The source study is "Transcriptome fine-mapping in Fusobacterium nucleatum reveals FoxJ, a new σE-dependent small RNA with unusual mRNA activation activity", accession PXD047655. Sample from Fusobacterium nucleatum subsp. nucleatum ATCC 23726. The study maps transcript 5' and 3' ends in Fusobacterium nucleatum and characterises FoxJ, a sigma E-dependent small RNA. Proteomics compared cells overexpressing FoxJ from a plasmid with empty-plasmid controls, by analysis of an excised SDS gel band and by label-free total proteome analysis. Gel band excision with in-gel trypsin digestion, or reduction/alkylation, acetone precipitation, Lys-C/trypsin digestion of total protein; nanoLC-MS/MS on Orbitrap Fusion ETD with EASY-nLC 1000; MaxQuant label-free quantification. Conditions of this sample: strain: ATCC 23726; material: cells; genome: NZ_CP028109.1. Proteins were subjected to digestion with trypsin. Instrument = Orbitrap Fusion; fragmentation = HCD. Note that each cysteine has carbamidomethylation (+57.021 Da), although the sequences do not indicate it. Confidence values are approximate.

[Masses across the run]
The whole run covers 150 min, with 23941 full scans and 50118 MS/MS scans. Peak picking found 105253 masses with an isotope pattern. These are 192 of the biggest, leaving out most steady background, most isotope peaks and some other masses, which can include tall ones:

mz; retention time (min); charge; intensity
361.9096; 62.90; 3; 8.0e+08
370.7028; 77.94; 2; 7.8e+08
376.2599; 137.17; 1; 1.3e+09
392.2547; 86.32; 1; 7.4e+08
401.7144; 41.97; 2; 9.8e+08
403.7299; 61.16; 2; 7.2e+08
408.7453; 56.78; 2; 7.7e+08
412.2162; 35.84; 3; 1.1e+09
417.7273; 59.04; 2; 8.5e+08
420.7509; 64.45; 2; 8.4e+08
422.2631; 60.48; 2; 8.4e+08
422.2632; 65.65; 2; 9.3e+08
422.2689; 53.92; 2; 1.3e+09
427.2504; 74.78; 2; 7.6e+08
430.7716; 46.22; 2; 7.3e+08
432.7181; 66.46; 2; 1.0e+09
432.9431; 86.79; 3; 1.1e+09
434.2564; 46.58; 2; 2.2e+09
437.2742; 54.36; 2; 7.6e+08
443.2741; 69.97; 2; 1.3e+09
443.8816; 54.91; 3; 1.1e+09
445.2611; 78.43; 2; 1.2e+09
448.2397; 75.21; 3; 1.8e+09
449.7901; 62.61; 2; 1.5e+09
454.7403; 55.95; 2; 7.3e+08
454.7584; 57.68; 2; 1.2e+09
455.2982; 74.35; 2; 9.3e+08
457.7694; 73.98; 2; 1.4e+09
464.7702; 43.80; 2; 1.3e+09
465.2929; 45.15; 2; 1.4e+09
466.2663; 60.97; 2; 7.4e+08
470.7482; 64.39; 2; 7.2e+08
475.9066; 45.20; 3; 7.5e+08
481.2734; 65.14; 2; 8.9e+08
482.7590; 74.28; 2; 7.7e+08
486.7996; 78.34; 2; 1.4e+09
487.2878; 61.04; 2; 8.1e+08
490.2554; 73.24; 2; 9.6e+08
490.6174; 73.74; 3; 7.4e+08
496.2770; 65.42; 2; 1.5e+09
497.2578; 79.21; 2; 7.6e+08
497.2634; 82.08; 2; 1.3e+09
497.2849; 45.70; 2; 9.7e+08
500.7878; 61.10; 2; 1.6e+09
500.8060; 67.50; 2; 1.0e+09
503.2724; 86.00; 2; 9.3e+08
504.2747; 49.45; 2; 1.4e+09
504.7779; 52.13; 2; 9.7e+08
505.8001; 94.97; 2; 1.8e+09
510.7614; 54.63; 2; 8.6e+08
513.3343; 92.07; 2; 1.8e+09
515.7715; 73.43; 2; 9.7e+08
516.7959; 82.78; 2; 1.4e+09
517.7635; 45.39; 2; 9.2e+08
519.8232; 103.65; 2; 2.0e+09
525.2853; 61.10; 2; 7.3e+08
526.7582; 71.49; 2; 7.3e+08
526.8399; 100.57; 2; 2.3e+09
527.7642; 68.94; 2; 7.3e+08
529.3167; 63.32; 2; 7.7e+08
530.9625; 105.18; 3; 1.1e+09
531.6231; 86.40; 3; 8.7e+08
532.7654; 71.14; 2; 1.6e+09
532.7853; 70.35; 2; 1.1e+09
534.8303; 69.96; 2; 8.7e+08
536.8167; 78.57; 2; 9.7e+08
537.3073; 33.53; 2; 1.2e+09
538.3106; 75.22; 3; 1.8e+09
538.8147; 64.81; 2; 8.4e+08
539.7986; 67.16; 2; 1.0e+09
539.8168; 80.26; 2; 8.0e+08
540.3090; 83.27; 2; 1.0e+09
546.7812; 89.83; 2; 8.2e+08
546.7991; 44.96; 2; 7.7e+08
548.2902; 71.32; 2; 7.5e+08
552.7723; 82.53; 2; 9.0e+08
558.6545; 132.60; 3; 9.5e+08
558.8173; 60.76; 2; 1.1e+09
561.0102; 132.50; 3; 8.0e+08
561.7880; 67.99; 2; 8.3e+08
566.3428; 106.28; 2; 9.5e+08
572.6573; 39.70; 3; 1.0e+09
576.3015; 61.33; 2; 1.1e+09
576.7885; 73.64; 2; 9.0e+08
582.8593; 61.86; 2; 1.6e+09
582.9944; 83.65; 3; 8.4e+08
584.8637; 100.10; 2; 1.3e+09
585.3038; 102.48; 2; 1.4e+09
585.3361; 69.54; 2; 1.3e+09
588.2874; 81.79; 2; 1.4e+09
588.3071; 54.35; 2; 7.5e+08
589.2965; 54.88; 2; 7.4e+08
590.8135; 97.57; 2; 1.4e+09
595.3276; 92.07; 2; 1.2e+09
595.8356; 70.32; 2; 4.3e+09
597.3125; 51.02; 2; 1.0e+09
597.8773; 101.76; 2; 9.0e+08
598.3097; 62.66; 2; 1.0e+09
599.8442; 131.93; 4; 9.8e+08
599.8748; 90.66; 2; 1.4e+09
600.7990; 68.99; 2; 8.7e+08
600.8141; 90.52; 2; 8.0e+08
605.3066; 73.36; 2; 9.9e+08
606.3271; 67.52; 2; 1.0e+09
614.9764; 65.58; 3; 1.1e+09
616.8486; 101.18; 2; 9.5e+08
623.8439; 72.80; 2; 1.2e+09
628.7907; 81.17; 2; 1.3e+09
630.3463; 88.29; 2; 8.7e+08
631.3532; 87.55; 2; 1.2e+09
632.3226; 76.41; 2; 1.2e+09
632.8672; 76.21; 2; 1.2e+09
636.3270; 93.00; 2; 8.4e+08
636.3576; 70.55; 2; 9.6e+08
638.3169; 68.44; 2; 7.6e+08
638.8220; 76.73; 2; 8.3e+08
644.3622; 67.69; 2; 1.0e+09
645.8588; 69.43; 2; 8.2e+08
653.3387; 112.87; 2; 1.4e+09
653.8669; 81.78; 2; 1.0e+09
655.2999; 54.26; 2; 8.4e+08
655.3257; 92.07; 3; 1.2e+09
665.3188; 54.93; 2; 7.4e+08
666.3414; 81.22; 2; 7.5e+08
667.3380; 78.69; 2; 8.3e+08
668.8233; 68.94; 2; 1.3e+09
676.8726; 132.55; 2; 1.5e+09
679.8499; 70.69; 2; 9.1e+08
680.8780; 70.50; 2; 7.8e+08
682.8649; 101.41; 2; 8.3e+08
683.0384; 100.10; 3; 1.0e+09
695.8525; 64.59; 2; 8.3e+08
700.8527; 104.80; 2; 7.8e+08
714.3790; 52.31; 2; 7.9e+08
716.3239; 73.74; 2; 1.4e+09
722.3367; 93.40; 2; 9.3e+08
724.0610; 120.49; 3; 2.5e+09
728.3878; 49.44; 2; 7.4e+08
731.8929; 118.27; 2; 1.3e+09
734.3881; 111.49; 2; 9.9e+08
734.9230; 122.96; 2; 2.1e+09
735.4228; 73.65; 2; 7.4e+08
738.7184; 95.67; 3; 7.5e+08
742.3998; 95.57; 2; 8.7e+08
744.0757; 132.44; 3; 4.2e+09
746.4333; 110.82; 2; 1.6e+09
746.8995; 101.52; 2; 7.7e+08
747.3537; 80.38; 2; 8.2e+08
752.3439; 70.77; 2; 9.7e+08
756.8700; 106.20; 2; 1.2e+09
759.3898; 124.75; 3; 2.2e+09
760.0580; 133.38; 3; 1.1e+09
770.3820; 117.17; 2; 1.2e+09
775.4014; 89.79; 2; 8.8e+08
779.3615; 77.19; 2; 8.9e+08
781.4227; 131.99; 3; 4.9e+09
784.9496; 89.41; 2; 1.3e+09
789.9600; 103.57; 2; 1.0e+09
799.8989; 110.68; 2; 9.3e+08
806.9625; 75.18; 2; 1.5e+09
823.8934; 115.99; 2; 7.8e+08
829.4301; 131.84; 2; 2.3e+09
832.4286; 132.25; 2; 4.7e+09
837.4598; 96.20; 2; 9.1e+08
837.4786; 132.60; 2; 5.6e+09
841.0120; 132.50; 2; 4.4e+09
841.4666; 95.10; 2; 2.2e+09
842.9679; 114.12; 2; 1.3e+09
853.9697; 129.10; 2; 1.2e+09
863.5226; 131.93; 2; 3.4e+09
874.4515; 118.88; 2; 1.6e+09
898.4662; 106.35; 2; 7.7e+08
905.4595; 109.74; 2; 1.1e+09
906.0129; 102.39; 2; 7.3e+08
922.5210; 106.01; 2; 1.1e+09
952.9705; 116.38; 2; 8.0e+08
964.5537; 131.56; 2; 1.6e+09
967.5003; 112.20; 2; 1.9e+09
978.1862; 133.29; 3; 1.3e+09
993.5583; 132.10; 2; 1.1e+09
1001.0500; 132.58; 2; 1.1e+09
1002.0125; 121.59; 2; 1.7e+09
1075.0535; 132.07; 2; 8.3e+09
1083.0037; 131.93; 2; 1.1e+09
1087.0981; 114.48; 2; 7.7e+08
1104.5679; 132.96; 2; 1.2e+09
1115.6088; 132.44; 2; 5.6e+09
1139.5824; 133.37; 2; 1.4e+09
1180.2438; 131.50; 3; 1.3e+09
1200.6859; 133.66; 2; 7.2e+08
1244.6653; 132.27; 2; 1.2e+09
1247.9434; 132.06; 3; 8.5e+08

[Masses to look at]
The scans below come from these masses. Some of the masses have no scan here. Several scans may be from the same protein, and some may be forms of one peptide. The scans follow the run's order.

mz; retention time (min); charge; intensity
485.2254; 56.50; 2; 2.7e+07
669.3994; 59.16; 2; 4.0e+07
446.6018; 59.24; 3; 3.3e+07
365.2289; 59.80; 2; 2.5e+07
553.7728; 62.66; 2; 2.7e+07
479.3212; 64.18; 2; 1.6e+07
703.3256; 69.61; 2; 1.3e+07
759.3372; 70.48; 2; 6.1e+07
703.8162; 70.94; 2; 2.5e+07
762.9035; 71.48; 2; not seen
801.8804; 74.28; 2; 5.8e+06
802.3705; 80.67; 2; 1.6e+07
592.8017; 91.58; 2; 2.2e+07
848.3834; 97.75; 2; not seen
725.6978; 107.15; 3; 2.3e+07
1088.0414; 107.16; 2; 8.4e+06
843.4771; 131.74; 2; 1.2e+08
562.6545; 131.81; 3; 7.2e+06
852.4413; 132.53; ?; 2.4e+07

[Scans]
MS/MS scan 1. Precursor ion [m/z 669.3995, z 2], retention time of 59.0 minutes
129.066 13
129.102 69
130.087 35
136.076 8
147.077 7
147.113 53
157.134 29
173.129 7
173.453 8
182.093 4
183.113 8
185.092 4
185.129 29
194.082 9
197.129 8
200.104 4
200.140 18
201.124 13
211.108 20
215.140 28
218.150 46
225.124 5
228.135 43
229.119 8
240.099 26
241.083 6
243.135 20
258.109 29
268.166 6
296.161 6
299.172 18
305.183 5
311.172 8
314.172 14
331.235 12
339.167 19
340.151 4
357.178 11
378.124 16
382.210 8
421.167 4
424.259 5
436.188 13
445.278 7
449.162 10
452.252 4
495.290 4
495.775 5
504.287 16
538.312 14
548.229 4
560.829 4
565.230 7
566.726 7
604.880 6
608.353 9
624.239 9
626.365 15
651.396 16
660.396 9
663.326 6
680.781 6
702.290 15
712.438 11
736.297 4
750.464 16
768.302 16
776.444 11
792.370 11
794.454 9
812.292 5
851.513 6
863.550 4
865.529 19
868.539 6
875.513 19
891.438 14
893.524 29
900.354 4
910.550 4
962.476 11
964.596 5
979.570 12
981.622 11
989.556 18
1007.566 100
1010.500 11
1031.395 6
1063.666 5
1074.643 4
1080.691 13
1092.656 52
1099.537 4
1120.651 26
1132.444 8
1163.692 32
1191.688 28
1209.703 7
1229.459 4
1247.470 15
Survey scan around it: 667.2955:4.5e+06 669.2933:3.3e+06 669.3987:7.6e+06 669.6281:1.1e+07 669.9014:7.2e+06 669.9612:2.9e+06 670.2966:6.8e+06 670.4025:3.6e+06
Fragment assignments: 129.102 -> y1-H2O | 130.087 -> y1-NH3 | 147.113 -> y1 | 157.134 -> internal-LA-CO | 185.129 -> internal-LA | 200.140 -> y2-H2O | 201.124 -> y2-NH3 | 218.150 -> y2 | 228.135 -> internal-QV | 240.099 -> b2-H2O | 241.083 -> b2-NH3 | 258.109 -> b2 | 268.166 -> internal-PAV | 299.172 -> internal-NLA | 331.235 -> y3 | 339.167 -> b3-H2O | 340.151 -> b3-NH3 | 357.178 -> b3 | 382.210 -> internal-PAVN | 445.278 -> y4 | 452.252 -> b4-H2O | 495.775 -> b9-NH3 2+ | 504.287 -> b9 2+ | 560.829 -> b10 2+ | 604.880 -> y11 2+ | 608.353 -> b5-H2O | 626.365 -> b5 | 660.396 -> parent-H2O 2+ | 712.438 -> y7 | 776.444 -> b7-H2O | 794.454 -> b7 | 851.513 -> y8-NH3 | 865.529 -> a8 | 868.539 -> y8 | 875.513 -> b8-H2O | 893.524 -> b8 | 964.596 -> y9-NH3 | 979.570 -> a9 | 981.622 -> y9 | 989.556 -> b9-H2O | 1007.566 -> b9 | 1063.666 -> y10-NH3 | 1080.691 -> y10 | 1092.656 -> a10 | 1120.651 -> b10 | 1163.692 -> a11 | 1191.688 -> b11
Rank 1: EQVIRPAVNLAK - 99%

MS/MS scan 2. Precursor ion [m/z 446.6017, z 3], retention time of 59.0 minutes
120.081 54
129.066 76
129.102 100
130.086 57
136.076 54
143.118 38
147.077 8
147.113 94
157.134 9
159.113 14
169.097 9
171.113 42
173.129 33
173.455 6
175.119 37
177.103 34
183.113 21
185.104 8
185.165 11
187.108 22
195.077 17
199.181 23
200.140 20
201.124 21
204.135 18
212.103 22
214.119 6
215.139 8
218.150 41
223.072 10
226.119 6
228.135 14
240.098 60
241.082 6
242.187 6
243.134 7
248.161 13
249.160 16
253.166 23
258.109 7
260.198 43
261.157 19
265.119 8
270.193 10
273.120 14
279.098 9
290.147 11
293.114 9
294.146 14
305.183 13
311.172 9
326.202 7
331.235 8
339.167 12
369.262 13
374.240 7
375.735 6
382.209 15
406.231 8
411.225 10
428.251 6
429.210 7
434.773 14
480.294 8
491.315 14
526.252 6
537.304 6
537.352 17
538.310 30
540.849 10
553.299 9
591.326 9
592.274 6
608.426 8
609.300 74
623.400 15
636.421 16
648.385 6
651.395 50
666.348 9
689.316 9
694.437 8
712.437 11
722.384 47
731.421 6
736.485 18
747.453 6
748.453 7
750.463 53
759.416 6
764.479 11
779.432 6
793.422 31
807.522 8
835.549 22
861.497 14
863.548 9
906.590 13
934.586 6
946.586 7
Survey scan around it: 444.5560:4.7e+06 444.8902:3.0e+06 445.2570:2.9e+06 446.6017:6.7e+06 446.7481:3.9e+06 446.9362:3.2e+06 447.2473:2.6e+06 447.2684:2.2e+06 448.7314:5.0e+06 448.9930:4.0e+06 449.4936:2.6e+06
The same neutral mass as scan 1, in a different charge state and at about the same time. Shared peaks include scan 1's b2, y1, y2, y3 and y7.
Fragment assignments: 129.102 -> y1-H2O | 130.086 -> y1-NH3 | 147.113 -> y1 | 200.140 -> y2-H2O | 201.124 -> y2-NH3 | 218.150 -> y2 | 240.098 -> b2-H2O | 241.082 -> b2-NH3 | 258.109 -> b2 | 331.235 -> y3 | 339.167 -> b3-H2O | 428.251 -> y4-NH3 | 434.773 -> y8 2+ | 491.315 -> y9 2+ | 540.849 -> y10 2+ | 712.437 -> y7
Rank 1: EQVIRPAVNLAK - 99%

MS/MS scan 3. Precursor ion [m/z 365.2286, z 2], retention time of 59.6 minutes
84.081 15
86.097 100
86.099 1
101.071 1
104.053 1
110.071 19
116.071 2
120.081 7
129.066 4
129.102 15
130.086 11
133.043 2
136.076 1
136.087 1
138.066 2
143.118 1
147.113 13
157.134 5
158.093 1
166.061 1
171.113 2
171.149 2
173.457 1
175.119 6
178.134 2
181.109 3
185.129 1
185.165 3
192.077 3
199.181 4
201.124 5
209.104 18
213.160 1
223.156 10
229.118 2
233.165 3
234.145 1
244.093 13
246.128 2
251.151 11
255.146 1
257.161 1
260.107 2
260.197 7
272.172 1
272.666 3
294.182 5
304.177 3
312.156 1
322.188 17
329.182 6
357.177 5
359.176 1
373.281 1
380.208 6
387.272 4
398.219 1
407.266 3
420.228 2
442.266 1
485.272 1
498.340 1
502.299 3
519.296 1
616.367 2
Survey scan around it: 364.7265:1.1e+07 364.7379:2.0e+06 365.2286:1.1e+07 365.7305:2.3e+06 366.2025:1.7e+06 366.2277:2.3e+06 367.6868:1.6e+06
Fragment assignments: 84.081 -> immonium K-NH3 | 86.097 -> immonium L/I | 129.102 -> y1-H2O | 130.086 -> y1-NH3 | 143.118 -> a2 | 147.113 -> y1 | 171.113 -> b2 | 244.093 -> internal-GAD | 260.197 -> y2 | 329.182 -> a4 | 357.177 -> b4 | 373.281 -> y3 | 616.367 -> y6
Rank 1: IGADILK - 98%

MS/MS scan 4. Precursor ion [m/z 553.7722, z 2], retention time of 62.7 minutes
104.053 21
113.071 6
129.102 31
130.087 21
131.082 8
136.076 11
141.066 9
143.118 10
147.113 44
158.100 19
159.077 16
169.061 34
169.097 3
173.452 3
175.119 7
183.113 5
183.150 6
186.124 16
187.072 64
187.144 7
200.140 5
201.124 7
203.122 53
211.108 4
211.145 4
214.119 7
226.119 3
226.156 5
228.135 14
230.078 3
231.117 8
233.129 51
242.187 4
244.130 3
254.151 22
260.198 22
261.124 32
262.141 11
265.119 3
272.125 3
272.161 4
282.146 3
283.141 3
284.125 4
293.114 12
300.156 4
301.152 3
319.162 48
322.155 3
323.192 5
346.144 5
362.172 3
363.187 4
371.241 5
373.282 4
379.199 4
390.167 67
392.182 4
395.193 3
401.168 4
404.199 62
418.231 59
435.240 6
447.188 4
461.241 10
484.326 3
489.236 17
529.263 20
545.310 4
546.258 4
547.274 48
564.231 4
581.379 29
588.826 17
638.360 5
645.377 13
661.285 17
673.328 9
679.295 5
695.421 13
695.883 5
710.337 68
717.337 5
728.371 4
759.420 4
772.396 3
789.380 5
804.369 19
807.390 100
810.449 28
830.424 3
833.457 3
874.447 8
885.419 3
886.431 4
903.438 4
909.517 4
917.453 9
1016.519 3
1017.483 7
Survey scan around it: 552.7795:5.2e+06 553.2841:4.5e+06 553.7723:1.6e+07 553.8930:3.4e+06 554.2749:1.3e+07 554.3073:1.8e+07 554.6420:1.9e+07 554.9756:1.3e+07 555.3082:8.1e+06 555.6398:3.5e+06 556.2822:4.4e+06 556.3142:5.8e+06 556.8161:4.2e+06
Fragment assignments: 129.102 -> y1-H2O | 130.087 -> y1-NH3 | 136.076 -> immonium Y | 147.113 -> y1 | 159.077 -> a2 | 169.061 -> b2-H2O | 183.150 -> internal-LP-CO | 187.072 -> b2 | 211.145 -> internal-LP | 233.129 -> internal-PY-CO | 244.130 -> y2-H2O | 261.124 -> internal-PY | 262.141 -> y2 | 265.119 -> internal-YE-CO | 272.125 -> internal-VGD | 272.161 -> a3 | 282.146 -> b3-H2O | 293.114 -> internal-YE | 300.156 -> b3 | 301.152 -> y3-H2O | 319.162 -> y3 | 379.199 -> b4-H2O | 390.167 -> internal-PYE | 392.182 -> internal-YEV | 395.193 -> y7-H2O 2+ | 401.168 -> internal-EVGD | 404.199 -> y7 2+ | 418.231 -> y4 | 489.236 -> internal-PYEV | 529.263 -> y5-H2O | 546.258 -> internal-PYEVG | 547.274 -> y5 | 661.285 -> internal-PYEVGD | 710.337 -> y6 | 789.380 -> y7-H2O | 807.390 -> y7
Rank 1: EGLPYEVGDK - 99%

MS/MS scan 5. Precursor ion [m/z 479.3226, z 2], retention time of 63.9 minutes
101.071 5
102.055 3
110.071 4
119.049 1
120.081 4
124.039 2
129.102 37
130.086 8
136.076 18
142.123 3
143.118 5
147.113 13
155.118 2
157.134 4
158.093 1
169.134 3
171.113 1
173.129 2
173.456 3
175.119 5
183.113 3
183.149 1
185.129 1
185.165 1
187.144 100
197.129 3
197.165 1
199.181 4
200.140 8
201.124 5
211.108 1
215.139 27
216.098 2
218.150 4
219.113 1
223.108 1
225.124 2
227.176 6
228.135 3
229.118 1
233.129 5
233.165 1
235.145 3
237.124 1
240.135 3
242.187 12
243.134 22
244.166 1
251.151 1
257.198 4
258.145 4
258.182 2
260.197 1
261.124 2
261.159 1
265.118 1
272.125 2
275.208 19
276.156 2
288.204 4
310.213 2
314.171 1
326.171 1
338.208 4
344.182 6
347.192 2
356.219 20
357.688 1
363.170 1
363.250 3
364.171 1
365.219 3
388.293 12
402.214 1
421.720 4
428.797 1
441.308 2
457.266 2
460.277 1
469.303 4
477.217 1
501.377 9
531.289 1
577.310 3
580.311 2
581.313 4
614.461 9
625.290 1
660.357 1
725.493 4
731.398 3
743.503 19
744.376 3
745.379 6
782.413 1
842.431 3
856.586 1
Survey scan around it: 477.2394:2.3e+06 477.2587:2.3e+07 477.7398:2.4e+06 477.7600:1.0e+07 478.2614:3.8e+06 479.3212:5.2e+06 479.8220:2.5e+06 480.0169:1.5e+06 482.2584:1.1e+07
Fragment assignments: 102.055 -> immonium E | 129.102 -> y1-H2O | 130.086 -> y1-NH3 | 147.113 -> y1 | 187.144 -> a2 | 197.129 -> b2-H2O | 199.181 -> internal-II-CO | 215.139 -> b2 | 225.124 -> internal-LE-H2O | 227.176 -> internal-II | 242.187 -> internal-IK | 243.134 -> internal-LE | 257.198 -> y2-H2O | 258.182 -> y2-NH3 | 275.208 -> y2 | 326.171 -> b3-H2O | 338.208 -> internal-LEI-H2O | 344.182 -> b3 | 356.219 -> internal-LEI | 363.250 -> y6-H2O 2+ | 388.293 -> y3 | 428.797 -> y7 2+ | 457.266 -> b4 | 469.303 -> internal-LEII | 501.377 -> y4 | 614.461 -> y5 | 725.493 -> y6-H2O | 743.503 -> y6 | 856.586 -> y7
Rank 1: TLEIIIKK - 99%
Looks chimeric with: NLAAELAEK (2+, m/z 479.76): 228.135 -> b2 | 276.156 -> y2 | 347.192 -> y3 | 460.277 -> y4 | 660.357 -> y6 | 731.398 -> y7

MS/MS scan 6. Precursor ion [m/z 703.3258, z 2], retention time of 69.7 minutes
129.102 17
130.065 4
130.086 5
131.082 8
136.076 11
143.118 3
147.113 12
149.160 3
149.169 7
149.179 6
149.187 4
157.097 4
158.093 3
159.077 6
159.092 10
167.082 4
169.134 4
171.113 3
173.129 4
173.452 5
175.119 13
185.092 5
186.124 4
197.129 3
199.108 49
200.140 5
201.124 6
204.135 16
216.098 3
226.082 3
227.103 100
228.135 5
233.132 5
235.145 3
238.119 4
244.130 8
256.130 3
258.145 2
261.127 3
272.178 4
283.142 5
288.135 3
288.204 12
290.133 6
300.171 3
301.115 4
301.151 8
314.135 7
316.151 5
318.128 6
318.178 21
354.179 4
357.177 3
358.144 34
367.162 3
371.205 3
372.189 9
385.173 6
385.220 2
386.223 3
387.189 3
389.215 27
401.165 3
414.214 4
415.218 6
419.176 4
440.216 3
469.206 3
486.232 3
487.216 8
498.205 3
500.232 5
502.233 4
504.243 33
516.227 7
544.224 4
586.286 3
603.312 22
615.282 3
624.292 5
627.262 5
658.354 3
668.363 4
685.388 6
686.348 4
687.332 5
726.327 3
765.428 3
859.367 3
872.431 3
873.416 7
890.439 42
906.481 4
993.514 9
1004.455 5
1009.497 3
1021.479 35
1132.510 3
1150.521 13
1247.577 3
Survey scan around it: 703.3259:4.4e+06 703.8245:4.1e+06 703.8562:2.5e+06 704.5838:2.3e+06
Fragment assignments: 129.102 -> y1-H2O | 130.086 -> y1-NH3 | 131.082 -> a2 | 147.113 -> y1 | 157.097 -> internal-SP-CO | 159.077 -> b2 | 159.092 -> immonium W | 167.082 -> internal-SP-H2O | 173.129 -> internal-TV-CO | 185.092 -> internal-SP | 186.124 -> y2-H2O | 199.108 -> internal-PE-CO | 201.124 -> internal-TV | 204.135 -> y2 | 227.103 -> internal-PE | 228.135 -> a3 | 238.119 -> b3-H2O | 256.130 -> b3 | 288.135 -> internal-WT | 290.133 -> internal-MW-CO | 301.115 -> internal-DAN | 301.151 -> y3-NH3 | 314.135 -> internal-SPE | 316.151 -> internal-TVD | 318.128 -> internal-MW | 318.178 -> y3 | 357.177 -> a4 | 358.144 -> internal-PEM | 367.162 -> b4-H2O | 371.205 -> y4-H2O | 372.189 -> y4-NH3 | 385.173 -> b4 | 387.189 -> internal-TVDA | 389.215 -> y4 | 401.165 -> internal-MWT-H2O | 419.176 -> internal-MWT | 486.232 -> y5-H2O | 487.216 -> y5-NH3 | 498.205 -> b5-H2O | 502.233 -> y9-H2O 2+ | 504.243 -> y5 | 544.224 -> internal-PEMW | 586.286 -> y6-NH3 | 603.312 -> y6 | 615.282 -> y11-H2O 2+ | 624.292 -> y11 2+ | 686.348 -> y7-H2O | 687.332 -> y7-NH3 | 872.431 -> y8-H2O | 873.416 -> y8-NH3 | 890.439 -> y8 | 1004.455 -> y9-NH3 | 1021.479 -> y9 | 1132.510 -> y10-H2O | 1150.521 -> y10 | 1247.577 -> y11
Rank 1: ASPEMWTVDANGK - 99%

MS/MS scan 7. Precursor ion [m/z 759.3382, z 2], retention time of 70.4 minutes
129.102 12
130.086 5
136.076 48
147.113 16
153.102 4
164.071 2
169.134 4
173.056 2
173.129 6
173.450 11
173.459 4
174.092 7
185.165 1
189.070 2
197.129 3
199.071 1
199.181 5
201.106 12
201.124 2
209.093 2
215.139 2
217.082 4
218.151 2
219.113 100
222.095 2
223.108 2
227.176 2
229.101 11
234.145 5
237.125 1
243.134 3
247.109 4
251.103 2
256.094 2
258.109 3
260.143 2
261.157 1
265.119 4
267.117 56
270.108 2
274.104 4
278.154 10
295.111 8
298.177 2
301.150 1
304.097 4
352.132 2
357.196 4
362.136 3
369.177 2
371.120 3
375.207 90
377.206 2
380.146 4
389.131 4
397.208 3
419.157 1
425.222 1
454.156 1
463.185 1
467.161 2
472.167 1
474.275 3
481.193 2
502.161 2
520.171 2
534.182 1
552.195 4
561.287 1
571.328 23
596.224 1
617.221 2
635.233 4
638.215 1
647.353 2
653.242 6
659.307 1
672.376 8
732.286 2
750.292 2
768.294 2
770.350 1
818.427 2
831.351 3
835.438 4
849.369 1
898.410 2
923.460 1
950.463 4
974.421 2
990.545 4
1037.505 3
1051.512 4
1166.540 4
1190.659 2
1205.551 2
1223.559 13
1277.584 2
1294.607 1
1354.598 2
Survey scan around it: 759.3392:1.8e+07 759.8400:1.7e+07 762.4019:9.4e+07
Fragment assignments: 129.102 -> y1-H2O | 130.086 -> y1-NH3 | 136.076 -> immonium Y | 147.113 -> y1 | 169.134 -> internal-PV-CO | 173.056 -> internal-GD | 189.070 -> internal-MG | 197.129 -> internal-PV | 199.071 -> internal-DT-H2O | 201.106 -> internal-PM-CO | 217.082 -> internal-DT | 229.101 -> internal-PM | 237.125 -> internal-YT-CO | 247.109 -> internal-YT-H2O | 256.094 -> internal-GDT-H2O | 260.143 -> y2-H2O | 265.119 -> internal-YT | 267.117 -> a2 | 274.104 -> internal-GDT | 278.154 -> y2 | 295.111 -> b2 | 298.177 -> internal-TPV | 304.097 -> internal-MGD | 352.132 -> b3 | 357.196 -> y3-H2O | 362.136 -> internal-TDY-H2O | 375.207 -> y3 | 380.146 -> internal-TDY | 389.131 -> internal-GDTD | 425.222 -> internal-PVPM | 467.161 -> b4 | 474.275 -> y4 | 481.193 -> internal-TDYT | 571.328 -> y5 | 672.376 -> y6 | 835.438 -> y7 | 950.463 -> y8 | 1051.512 -> y9 | 1166.540 -> y10 | 1205.551 -> y11-H2O | 1223.559 -> y11 | 1354.598 -> y12
Rank 1: YMGDTDYTPVPMK - 99%

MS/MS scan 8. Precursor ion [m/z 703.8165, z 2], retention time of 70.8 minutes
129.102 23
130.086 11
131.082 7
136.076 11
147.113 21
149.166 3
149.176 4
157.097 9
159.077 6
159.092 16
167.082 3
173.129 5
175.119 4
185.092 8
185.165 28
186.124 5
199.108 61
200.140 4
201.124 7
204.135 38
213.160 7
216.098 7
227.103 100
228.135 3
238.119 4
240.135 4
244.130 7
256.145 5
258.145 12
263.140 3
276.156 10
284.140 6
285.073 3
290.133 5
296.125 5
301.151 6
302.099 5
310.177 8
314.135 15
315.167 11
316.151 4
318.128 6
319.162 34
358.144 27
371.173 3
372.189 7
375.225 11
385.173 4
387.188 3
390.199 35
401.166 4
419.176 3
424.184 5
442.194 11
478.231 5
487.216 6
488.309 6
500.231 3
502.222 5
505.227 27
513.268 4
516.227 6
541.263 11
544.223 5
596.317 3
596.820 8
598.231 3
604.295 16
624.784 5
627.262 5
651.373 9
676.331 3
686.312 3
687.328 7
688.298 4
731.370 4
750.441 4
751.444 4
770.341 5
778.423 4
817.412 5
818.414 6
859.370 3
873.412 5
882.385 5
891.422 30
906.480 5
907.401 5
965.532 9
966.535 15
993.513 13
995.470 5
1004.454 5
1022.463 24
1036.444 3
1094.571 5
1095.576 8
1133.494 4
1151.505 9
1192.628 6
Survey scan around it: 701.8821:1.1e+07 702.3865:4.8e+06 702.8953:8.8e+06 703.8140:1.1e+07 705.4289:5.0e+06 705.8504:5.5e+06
Against scan 6, this peptide measures about 0.98 Da heavier. Recurring here: scan 6's b2, b4, y1 and y2. Shifted by that mass: scan 6's y3 to 319.162, y4 to 390.199, y5 to 505.227, y6 to 604.295, y8 to 891.422.
Fragment assignments: 129.102 -> y1-H2O | 130.086 -> y1-NH3 | 131.082 -> a2 | 147.113 -> y1 | 159.077 -> b2 | 159.092 -> immonium W | 186.124 -> y2-H2O | 204.135 -> y2 | 228.135 -> a3 | 238.119 -> b3-H2O | 296.125 -> internal-SPE-H2O | 301.151 -> y3-H2O | 302.099 -> internal-DAN[Deamidated] | 314.135 -> internal-SPE | 316.151 -> internal-TVD | 319.162 -> y3 | 358.144 -> internal-PEM | 372.189 -> y4-H2O | 385.173 -> b4 | 387.188 -> internal-TVDA | 390.199 -> y4 | 401.166 -> internal-VDAN[Deamidated] | 419.176 -> internal-MWT | 487.216 -> y5-H2O | 505.227 -> y5 | 544.223 -> internal-PEMW | 604.295 -> y6 | 624.784 -> y11 2+ | 687.328 -> y7-H2O | 873.412 -> y8-H2O | 891.422 -> y8 | 1004.454 -> y9-H2O | 1022.463 -> y9 | 1133.494 -> y10-H2O | 1151.505 -> y10
Rank 1: ASPEMWTVDAN[Deamidated]GK - 99%

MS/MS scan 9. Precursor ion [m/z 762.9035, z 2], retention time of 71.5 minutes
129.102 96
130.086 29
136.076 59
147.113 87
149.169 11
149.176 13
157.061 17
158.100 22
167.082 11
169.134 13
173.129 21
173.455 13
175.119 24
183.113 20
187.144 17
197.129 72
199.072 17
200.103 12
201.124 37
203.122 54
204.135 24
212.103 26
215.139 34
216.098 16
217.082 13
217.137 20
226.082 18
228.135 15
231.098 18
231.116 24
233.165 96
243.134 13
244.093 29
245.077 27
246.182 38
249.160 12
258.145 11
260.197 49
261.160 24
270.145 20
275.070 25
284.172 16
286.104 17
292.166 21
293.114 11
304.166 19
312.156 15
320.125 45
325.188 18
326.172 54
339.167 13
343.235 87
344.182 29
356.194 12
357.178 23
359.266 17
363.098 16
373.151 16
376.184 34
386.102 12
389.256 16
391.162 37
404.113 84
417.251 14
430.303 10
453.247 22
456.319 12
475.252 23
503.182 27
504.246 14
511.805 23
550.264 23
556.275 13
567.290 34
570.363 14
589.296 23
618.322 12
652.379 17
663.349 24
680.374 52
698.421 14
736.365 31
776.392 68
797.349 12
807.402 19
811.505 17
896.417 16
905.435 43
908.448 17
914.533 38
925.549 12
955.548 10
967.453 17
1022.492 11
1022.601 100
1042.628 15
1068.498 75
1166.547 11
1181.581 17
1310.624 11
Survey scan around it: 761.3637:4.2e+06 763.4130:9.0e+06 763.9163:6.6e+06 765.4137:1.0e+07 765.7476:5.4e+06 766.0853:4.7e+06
Fragment assignments: 129.102 -> y1-H2O | 130.086 -> y1-NH3 | 136.076 -> immonium Y | 147.113 -> y1 | 246.182 -> y2 | 320.125 -> b3 | 359.266 -> y3 | 430.303 -> y4 | 797.349 -> b7 | 896.417 -> b8 | 914.533 -> y9 | 967.453 -> b9 | 1042.628 -> y10 | 1166.547 -> b11
Rank 1: DGFYKGEVAQAIVK - 90%

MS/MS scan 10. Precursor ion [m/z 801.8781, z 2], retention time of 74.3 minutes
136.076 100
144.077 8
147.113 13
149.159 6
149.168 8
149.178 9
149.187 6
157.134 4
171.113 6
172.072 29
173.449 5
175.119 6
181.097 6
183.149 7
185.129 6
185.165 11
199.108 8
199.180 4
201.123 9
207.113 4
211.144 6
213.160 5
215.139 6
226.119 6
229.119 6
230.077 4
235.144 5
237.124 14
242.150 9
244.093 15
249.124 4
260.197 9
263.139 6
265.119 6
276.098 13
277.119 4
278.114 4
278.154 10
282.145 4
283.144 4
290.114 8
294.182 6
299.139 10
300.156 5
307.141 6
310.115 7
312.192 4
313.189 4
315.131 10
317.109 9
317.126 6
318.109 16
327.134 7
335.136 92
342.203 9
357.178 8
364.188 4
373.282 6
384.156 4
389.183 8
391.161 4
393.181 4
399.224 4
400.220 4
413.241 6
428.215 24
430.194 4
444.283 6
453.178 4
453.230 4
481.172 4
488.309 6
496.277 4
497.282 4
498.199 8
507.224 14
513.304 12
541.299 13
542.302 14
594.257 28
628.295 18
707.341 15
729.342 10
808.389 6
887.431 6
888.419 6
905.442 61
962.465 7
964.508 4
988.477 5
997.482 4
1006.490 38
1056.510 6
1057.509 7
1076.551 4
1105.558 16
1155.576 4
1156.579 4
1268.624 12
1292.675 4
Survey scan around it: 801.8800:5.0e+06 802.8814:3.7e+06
Fragment assignments: 136.076 -> immonium Y | 144.077 -> a2 | 147.113 -> y1 | 171.113 -> internal-TP-CO | 172.072 -> b2 | 181.097 -> internal-TP-H2O | 199.108 -> internal-TP | 201.123 -> internal-VT | 215.139 -> internal-TL | 230.077 -> internal-ND | 235.144 -> internal-YV-CO | 263.139 -> internal-YV | 278.154 -> y2 | 282.145 -> internal-TPT-H2O | 294.182 -> internal-PTL-H2O | 299.139 -> internal-YY-CO | 300.156 -> internal-TPT | 307.141 -> a3 | 312.192 -> internal-PTL | 317.109 -> internal-SND | 317.126 -> b3-H2O | 318.109 -> b3-NH3 | 327.134 -> internal-YY | 335.136 -> b3 | 364.188 -> internal-YVT | 384.156 -> internal-GYY | 393.181 -> y3 | 399.224 -> internal-VTPT | 413.241 -> internal-TPTL | 430.194 -> internal-LSND | 481.172 -> b4-NH3 | 498.199 -> b4 | 507.224 -> y4 | 594.257 -> y5 | 628.295 -> internal-PTLSND | 707.341 -> y6 | 808.389 -> y7 | 887.431 -> y8-H2O | 888.419 -> y8-NH3 | 905.442 -> y8 | 988.477 -> y9-H2O | 1006.490 -> y9 | 1105.558 -> y10 | 1268.624 -> y11
Rank 1: NGYYVTPTLSNDMK - 99%

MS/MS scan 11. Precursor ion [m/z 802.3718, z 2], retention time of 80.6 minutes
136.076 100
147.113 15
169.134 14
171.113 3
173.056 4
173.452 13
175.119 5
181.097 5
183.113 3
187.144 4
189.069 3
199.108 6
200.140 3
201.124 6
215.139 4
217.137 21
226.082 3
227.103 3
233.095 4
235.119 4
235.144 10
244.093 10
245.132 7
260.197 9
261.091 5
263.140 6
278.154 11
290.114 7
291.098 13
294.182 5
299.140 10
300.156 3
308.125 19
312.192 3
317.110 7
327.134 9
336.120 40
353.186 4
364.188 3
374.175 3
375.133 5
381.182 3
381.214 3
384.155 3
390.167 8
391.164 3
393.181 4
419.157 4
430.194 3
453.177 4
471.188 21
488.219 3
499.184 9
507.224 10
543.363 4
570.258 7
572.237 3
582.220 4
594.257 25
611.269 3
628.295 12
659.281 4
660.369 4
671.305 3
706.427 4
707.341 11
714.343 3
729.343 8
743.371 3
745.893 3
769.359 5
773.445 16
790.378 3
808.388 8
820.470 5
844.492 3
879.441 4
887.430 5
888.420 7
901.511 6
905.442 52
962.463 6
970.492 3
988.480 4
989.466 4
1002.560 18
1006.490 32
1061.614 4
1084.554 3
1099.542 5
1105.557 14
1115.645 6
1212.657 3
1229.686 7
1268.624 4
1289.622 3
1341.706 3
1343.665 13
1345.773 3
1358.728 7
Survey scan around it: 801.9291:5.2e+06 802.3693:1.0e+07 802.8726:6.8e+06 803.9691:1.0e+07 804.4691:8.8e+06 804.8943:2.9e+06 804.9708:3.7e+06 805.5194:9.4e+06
Against scan 10, this peptide measures about 0.99 Da heavier. Recurring here: that scan's y4, y5, y6, y7, y8, y9, y10 and y11. Shifted by that mass: that scan's b2 to 173.056, b3 to 336.120, b4 to 499.184.
Fragment assignments: 136.076 -> immonium Y | 147.113 -> y1 | 171.113 -> internal-TP-CO | 173.056 -> b2 | 181.097 -> internal-TP-H2O | 183.113 -> internal-VT-H2O | 187.144 -> internal-TL-CO | 199.108 -> internal-TP | 201.124 -> internal-VT | 215.139 -> internal-TL | 235.144 -> internal-YV-CO | 263.140 -> internal-YV | 278.154 -> y2 | 294.182 -> internal-PTL-H2O | 299.140 -> internal-YY-CO | 300.156 -> internal-TPT | 308.125 -> a3 | 312.192 -> internal-PTL | 317.110 -> internal-SND | 327.134 -> internal-YY | 336.120 -> b3 | 364.188 -> internal-YVT | 384.155 -> internal-GYY | 393.181 -> y3 | 430.194 -> internal-LSND | 471.188 -> a4 | 499.184 -> b4 | 507.224 -> y4 | 594.257 -> y5 | 628.295 -> internal-PTLSND | 707.341 -> y6 | 790.378 -> y7-H2O | 808.388 -> y7 | 887.430 -> y8-H2O | 888.420 -> y8-NH3 | 905.442 -> y8 | 988.480 -> y9-H2O | 989.466 -> y9-NH3 | 1006.490 -> y9 | 1105.557 -> y10 | 1268.624 -> y11
Rank 1: N[Deamidated]GYYVTPTLSNDMK - 98%

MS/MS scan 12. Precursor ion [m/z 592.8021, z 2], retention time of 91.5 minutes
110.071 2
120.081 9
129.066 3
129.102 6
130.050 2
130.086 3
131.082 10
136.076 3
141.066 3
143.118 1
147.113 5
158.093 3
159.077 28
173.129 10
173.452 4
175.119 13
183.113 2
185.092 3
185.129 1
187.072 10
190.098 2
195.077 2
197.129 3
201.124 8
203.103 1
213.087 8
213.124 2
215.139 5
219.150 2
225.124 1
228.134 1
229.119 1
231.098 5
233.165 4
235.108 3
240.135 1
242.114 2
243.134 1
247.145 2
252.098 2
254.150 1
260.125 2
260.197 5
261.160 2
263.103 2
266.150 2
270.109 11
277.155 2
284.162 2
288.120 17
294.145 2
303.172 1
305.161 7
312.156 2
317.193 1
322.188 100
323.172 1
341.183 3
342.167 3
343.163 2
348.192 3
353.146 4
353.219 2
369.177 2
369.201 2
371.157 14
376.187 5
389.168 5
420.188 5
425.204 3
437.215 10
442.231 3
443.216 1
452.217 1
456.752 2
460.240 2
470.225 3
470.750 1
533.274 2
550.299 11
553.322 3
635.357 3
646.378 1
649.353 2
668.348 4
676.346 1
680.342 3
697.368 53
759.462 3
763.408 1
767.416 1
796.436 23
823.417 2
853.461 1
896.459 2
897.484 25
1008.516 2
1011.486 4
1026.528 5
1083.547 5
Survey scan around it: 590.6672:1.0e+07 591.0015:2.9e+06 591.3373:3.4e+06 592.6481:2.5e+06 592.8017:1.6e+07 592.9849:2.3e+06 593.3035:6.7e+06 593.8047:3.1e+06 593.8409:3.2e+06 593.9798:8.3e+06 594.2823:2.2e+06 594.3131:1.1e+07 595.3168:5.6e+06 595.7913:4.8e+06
Fragment assignments: 120.081 -> immonium F | 131.082 -> a2 | 141.066 -> b2-H2O | 158.093 -> y1-NH3 | 159.077 -> b2 | 173.129 -> internal-TV-CO | 175.119 -> y1 | 183.113 -> internal-TV-H2O | 187.072 -> internal-GE | 201.124 -> internal-TV | 203.103 -> internal-ET-CO | 213.087 -> internal-ET-H2O | 219.150 -> internal-VF-CO | 229.119 -> internal-ID | 231.098 -> internal-ET | 233.165 -> internal-FI-CO | 235.108 -> internal-DF-CO | 247.145 -> internal-VF | 260.125 -> a3 | 261.160 -> internal-FI | 263.103 -> internal-DF | 270.109 -> b3-H2O | 288.120 -> b3 | 305.161 -> y2-NH3 | 322.188 -> y2 | 348.192 -> internal-TVF | 371.157 -> b4-H2O | 376.187 -> internal-FID | 389.168 -> b4 | 420.188 -> y3-NH3 | 437.215 -> y3 | 470.225 -> b5-H2O | 533.274 -> y4-NH3 | 550.299 -> y4 | 680.342 -> y5-NH3 | 697.368 -> y5 | 796.436 -> y6 | 897.484 -> y7 | 1008.516 -> y8-H2O | 1026.528 -> y8 | 1083.547 -> y9
Rank 1: TGETVFIDFR - 99%

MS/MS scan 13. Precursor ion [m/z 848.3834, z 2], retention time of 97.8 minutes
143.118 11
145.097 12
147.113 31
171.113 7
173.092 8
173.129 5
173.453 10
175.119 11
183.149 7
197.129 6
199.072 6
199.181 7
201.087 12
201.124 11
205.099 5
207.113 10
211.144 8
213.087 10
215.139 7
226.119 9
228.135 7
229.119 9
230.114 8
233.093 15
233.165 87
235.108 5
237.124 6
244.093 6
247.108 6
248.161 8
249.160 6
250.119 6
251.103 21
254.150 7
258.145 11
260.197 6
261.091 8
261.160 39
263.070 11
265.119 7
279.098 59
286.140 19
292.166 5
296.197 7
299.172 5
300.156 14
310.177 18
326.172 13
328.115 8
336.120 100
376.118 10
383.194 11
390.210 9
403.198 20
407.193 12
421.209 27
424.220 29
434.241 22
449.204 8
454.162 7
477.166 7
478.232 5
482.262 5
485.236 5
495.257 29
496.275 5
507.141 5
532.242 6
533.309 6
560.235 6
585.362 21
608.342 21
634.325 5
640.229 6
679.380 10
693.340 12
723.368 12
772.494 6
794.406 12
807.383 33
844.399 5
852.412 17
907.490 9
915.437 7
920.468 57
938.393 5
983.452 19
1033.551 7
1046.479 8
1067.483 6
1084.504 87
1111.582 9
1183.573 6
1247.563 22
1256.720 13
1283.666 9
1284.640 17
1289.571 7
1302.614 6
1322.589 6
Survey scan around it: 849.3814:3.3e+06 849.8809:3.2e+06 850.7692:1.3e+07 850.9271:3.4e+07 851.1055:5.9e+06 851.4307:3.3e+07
Fragment assignments: 147.113 -> y1 | 251.103 -> a2 | 261.091 -> b2-H2O | 279.098 -> b2 | 286.140 -> internal-DGL | 292.166 -> y2-H2O | 299.172 -> internal-LAN | 300.156 -> internal-DLA | 310.177 -> y2 | 336.120 -> b3 | 376.118 -> internal-MED | 407.193 -> y3-NH3 | 421.209 -> a4 | 424.220 -> y3 | 449.204 -> b4 | 477.166 -> internal-TMED | 478.232 -> y4-NH3 | 495.257 -> y4 | 608.342 -> y5 | 723.368 -> y6 | 852.412 -> y7 | 983.452 -> y8 | 1067.483 -> y9-NH3 | 1084.504 -> y9 | 1247.563 -> y10
Rank 1: YDGLYTMEDLANYK - 99%

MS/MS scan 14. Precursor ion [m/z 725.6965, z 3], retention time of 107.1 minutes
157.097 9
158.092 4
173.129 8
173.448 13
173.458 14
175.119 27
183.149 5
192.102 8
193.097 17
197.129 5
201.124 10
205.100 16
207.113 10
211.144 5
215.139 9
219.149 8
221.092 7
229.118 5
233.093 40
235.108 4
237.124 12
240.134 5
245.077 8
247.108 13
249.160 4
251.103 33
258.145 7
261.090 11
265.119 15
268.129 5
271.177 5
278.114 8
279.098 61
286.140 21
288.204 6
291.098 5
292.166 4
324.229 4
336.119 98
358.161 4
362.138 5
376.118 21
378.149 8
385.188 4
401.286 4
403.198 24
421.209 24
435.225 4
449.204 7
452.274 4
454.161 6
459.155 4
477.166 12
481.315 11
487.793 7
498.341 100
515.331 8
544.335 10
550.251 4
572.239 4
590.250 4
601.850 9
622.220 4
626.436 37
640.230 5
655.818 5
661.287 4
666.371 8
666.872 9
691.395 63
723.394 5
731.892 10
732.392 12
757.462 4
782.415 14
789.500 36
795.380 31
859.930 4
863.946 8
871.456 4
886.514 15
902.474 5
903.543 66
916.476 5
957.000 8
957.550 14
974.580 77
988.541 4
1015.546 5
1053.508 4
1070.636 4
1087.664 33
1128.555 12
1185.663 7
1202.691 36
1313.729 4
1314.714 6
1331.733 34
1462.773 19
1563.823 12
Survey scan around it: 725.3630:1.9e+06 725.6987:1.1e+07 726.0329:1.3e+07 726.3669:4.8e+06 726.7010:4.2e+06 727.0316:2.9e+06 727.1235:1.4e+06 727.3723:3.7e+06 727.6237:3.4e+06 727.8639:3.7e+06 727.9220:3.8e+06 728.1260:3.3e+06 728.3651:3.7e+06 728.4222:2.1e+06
Compared with scan 13, this peptide measures about 479.32 Da heavier. Shared peaks include scan 13's b2, b3 and b4. Moved by the same mass: scan 13's y1 to 626.436 (y5 here), y2 to 789.500 (y6 here), y3 to 903.543 (y7 here), y4 to 974.580 (y8 here), y5 to 1087.664 (y9 here).
Fragment assignments: 158.092 -> y1-NH3 | 175.119 -> y1 | 183.149 -> internal-PL-CO | 201.124 -> internal-DL-CO | 205.100 -> internal-TM-CO | 211.144 -> internal-PL | 229.118 -> internal-DL | 233.093 -> internal-TM | 237.124 -> internal-YT-CO | 245.077 -> internal-ED | 247.108 -> internal-YT-H2O | 251.103 -> a2 | 261.090 -> b2-H2O | 265.119 -> internal-YT | 271.177 -> y2-NH3 | 278.114 -> internal-NY | 279.098 -> b2 | 286.140 -> internal-DGL | 288.204 -> y2 | 292.166 -> internal-YK | 324.229 -> internal-PLI | 336.119 -> b3 | 358.161 -> internal-EDL | 362.138 -> internal-TME | 376.118 -> internal-MED | 401.286 -> y3 | 421.209 -> a4 | 435.225 -> internal-GLYT | 449.204 -> b4 | 452.274 -> y7 2+ | 477.166 -> internal-TMED | 481.315 -> y4-NH3 | 487.793 -> y8 2+ | 498.341 -> y4 | 544.335 -> y9 2+ | 601.850 -> y10 2+ | 626.436 -> y5 | 666.371 -> y11 2+ | 666.872 -> y11 2+ isotope | 731.892 -> y12 2+ | 732.392 -> y12 2+ isotope | 782.415 -> y13 2+ | 789.500 -> y6 | 863.946 -> y14 2+ | 886.514 -> y7-NH3 | 903.543 -> y7 | 957.550 -> y8-NH3 | 974.580 -> y8 | 1070.636 -> y9-NH3 | 1087.664 -> y9 | 1185.663 -> y10-NH3 | 1202.691 -> y10 | 1313.729 -> y11-H2O | 1314.714 -> y11-NH3 | 1331.733 -> y11 | 1462.773 -> y12 | 1563.823 -> y13
Rank 1: YDGLYTMEDLANYKPLIR - 99%

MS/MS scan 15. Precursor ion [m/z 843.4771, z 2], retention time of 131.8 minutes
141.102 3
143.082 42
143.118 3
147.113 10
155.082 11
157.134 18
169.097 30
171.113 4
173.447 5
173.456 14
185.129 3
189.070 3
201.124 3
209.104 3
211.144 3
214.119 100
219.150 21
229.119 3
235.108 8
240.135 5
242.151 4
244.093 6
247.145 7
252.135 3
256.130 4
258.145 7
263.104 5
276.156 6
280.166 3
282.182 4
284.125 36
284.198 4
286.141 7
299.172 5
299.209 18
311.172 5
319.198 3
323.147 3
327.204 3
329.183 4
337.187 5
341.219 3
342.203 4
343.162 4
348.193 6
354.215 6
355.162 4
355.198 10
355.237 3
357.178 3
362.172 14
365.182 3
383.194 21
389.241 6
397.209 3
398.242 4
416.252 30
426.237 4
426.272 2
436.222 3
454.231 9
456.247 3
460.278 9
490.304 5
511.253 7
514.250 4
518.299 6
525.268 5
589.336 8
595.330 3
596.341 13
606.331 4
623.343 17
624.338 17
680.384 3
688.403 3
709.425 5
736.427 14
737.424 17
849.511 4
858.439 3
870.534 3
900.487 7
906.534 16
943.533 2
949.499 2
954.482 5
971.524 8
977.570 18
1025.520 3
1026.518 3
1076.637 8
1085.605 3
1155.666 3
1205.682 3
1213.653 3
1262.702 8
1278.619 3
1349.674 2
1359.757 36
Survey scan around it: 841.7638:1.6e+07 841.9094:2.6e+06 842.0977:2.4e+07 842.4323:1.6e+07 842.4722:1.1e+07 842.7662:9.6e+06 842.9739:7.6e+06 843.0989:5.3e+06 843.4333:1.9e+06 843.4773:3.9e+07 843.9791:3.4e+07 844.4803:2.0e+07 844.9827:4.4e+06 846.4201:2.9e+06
Fragment assignments: 143.082 -> b2 | 147.113 -> y1 | 214.119 -> b3 | 242.151 -> internal-AGL | 258.145 -> y2-H2O | 276.156 -> y2 | 282.182 -> internal-AIP | 284.125 -> internal-PGE | 284.198 -> internal-GLL | 286.141 -> internal-GEV | 299.209 -> a4 | 327.204 -> b4 | 341.219 -> internal-VAGL | 348.193 -> internal-LYA | 355.237 -> internal-AGLL | 357.178 -> internal-GEVA | 383.194 -> internal-PGEV | 389.241 -> y3 | 397.209 -> internal-IPGE | 454.231 -> internal-PGEVA | 460.278 -> y4 | 511.253 -> internal-PGEVAG | 623.343 -> y5 | 680.384 -> y13 2+ | 736.427 -> y6 | 849.511 -> y7 | 906.534 -> y8 | 977.570 -> y9 | 1076.637 -> y10 | 1205.682 -> y11 | 1262.702 -> y12 | 1359.757 -> y13
Rank 1: AAAIPGEVAGLLYALEK - 99%

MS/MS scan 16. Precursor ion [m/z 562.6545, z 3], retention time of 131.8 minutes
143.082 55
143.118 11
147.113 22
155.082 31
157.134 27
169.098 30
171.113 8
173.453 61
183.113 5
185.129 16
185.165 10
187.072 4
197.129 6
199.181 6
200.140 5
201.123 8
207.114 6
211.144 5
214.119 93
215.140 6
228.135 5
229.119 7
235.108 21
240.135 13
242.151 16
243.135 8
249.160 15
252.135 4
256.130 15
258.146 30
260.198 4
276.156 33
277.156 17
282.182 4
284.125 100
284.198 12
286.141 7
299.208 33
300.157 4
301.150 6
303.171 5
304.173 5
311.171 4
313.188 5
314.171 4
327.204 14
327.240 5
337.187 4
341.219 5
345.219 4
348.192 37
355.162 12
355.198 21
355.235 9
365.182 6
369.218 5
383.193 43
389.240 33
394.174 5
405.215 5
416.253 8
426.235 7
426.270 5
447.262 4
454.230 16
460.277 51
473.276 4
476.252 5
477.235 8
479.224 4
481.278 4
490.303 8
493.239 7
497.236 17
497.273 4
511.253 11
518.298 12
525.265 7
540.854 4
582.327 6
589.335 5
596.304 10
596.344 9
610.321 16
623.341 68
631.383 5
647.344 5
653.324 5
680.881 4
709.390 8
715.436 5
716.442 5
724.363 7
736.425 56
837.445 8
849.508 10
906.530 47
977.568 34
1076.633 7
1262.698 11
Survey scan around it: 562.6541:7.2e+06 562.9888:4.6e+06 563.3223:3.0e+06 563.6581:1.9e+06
The same neutral mass as scan 15, at another charge and at about the same time. Recurring here: that scan's y4, y5, y6, y7, y8, y9, y10 and y12.
Fragment assignments: 143.082 -> b2 | 143.118 -> internal-VA-CO | 147.113 -> y1 | 155.082 -> internal-PG | 157.134 -> internal-AI-CO | 171.113 -> internal-VA | 185.129 -> internal-AI | 187.072 -> internal-GE | 201.123 -> internal-EV-CO | 207.114 -> internal-YA-CO | 211.144 -> internal-IP | 214.119 -> b3 | 215.140 -> internal-LE-CO | 228.135 -> internal-VAG | 229.119 -> internal-EV | 235.108 -> internal-YA | 242.151 -> internal-AGL | 243.135 -> internal-LE | 249.160 -> internal-LY-CO | 258.146 -> y2-H2O | 276.156 -> y2 | 277.156 -> internal-LY | 282.182 -> internal-AIP | 284.125 -> internal-PGE | 284.198 -> internal-GLL | 286.141 -> internal-GEV | 299.208 -> a4 | 300.157 -> internal-EVA | 303.171 -> y5-H2O 2+ | 314.171 -> internal-ALE | 327.204 -> b4 | 341.219 -> internal-VAGL | 348.192 -> internal-LYA | 355.235 -> internal-AGLL | 383.193 -> internal-PGEV | 389.240 -> y3 | 416.253 -> y7-H2O 2+ | 447.262 -> internal-GLLY | 454.230 -> internal-PGEVA | 460.277 -> y4 | 477.235 -> internal-YALE | 481.278 -> b6 | 511.253 -> internal-PGEVAG | 582.327 -> a7 | 610.321 -> b7 | 623.341 -> y5 | 709.390 -> b8 | 736.425 -> y6 | 837.445 -> b10 | 849.508 -> y7 | 906.530 -> y8 | 977.568 -> y9 | 1076.633 -> y10 | 1262.698 -> y12
Rank 1: AAAIPGEVAGLLYALEK - 99%

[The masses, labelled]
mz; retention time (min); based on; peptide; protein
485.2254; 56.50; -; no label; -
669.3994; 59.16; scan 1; EQVIRPAVNLAK; ggt
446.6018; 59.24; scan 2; EQVIRPAVNLAK; ggt
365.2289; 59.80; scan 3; IGADILK; ggt
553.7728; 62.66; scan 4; EGLPYEVGDK; ggt
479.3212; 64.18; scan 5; TLEIIIKK; ggt
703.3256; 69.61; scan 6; ASPEMWTVDANGK; ggt
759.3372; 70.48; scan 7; YMGDTDYTPVPMK; ggt
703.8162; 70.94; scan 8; ASPEMWTVDAN[Deamidated]GK; ggt
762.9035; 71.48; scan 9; DGFYKGEVAQAIVK; ggt
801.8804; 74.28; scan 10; NGYYVTPTLSNDMK; ggt
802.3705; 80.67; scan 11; N[Deamidated]GYYVTPTLSNDMK; ggt
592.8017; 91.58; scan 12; TGETVFIDFR; ggt
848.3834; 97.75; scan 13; YDGLYTMEDLANYK; ggt
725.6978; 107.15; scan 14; YDGLYTMEDLANYKPLIR; ggt
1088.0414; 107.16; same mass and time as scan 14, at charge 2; YDGLYTMEDLANYKPLIR; ggt
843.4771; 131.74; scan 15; AAAIPGEVAGLLYALEK; ggt
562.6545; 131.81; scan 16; AAAIPGEVAGLLYALEK; ggt
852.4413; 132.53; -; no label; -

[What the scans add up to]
- Scans 1, 2, 3, 4, 5, 6, 7, 8, 9, 10, 11, 12, 13, 14, 15 and 16: 12 peptides of Glutathione hydrolase proenzyme (ggt, D5REI2). These scans cover residues 69-75, 114-123, 130-142, 154-170, 177-202, 222-231, 240-247, 250-263, 268-285 and 350-362 of its 579 residues.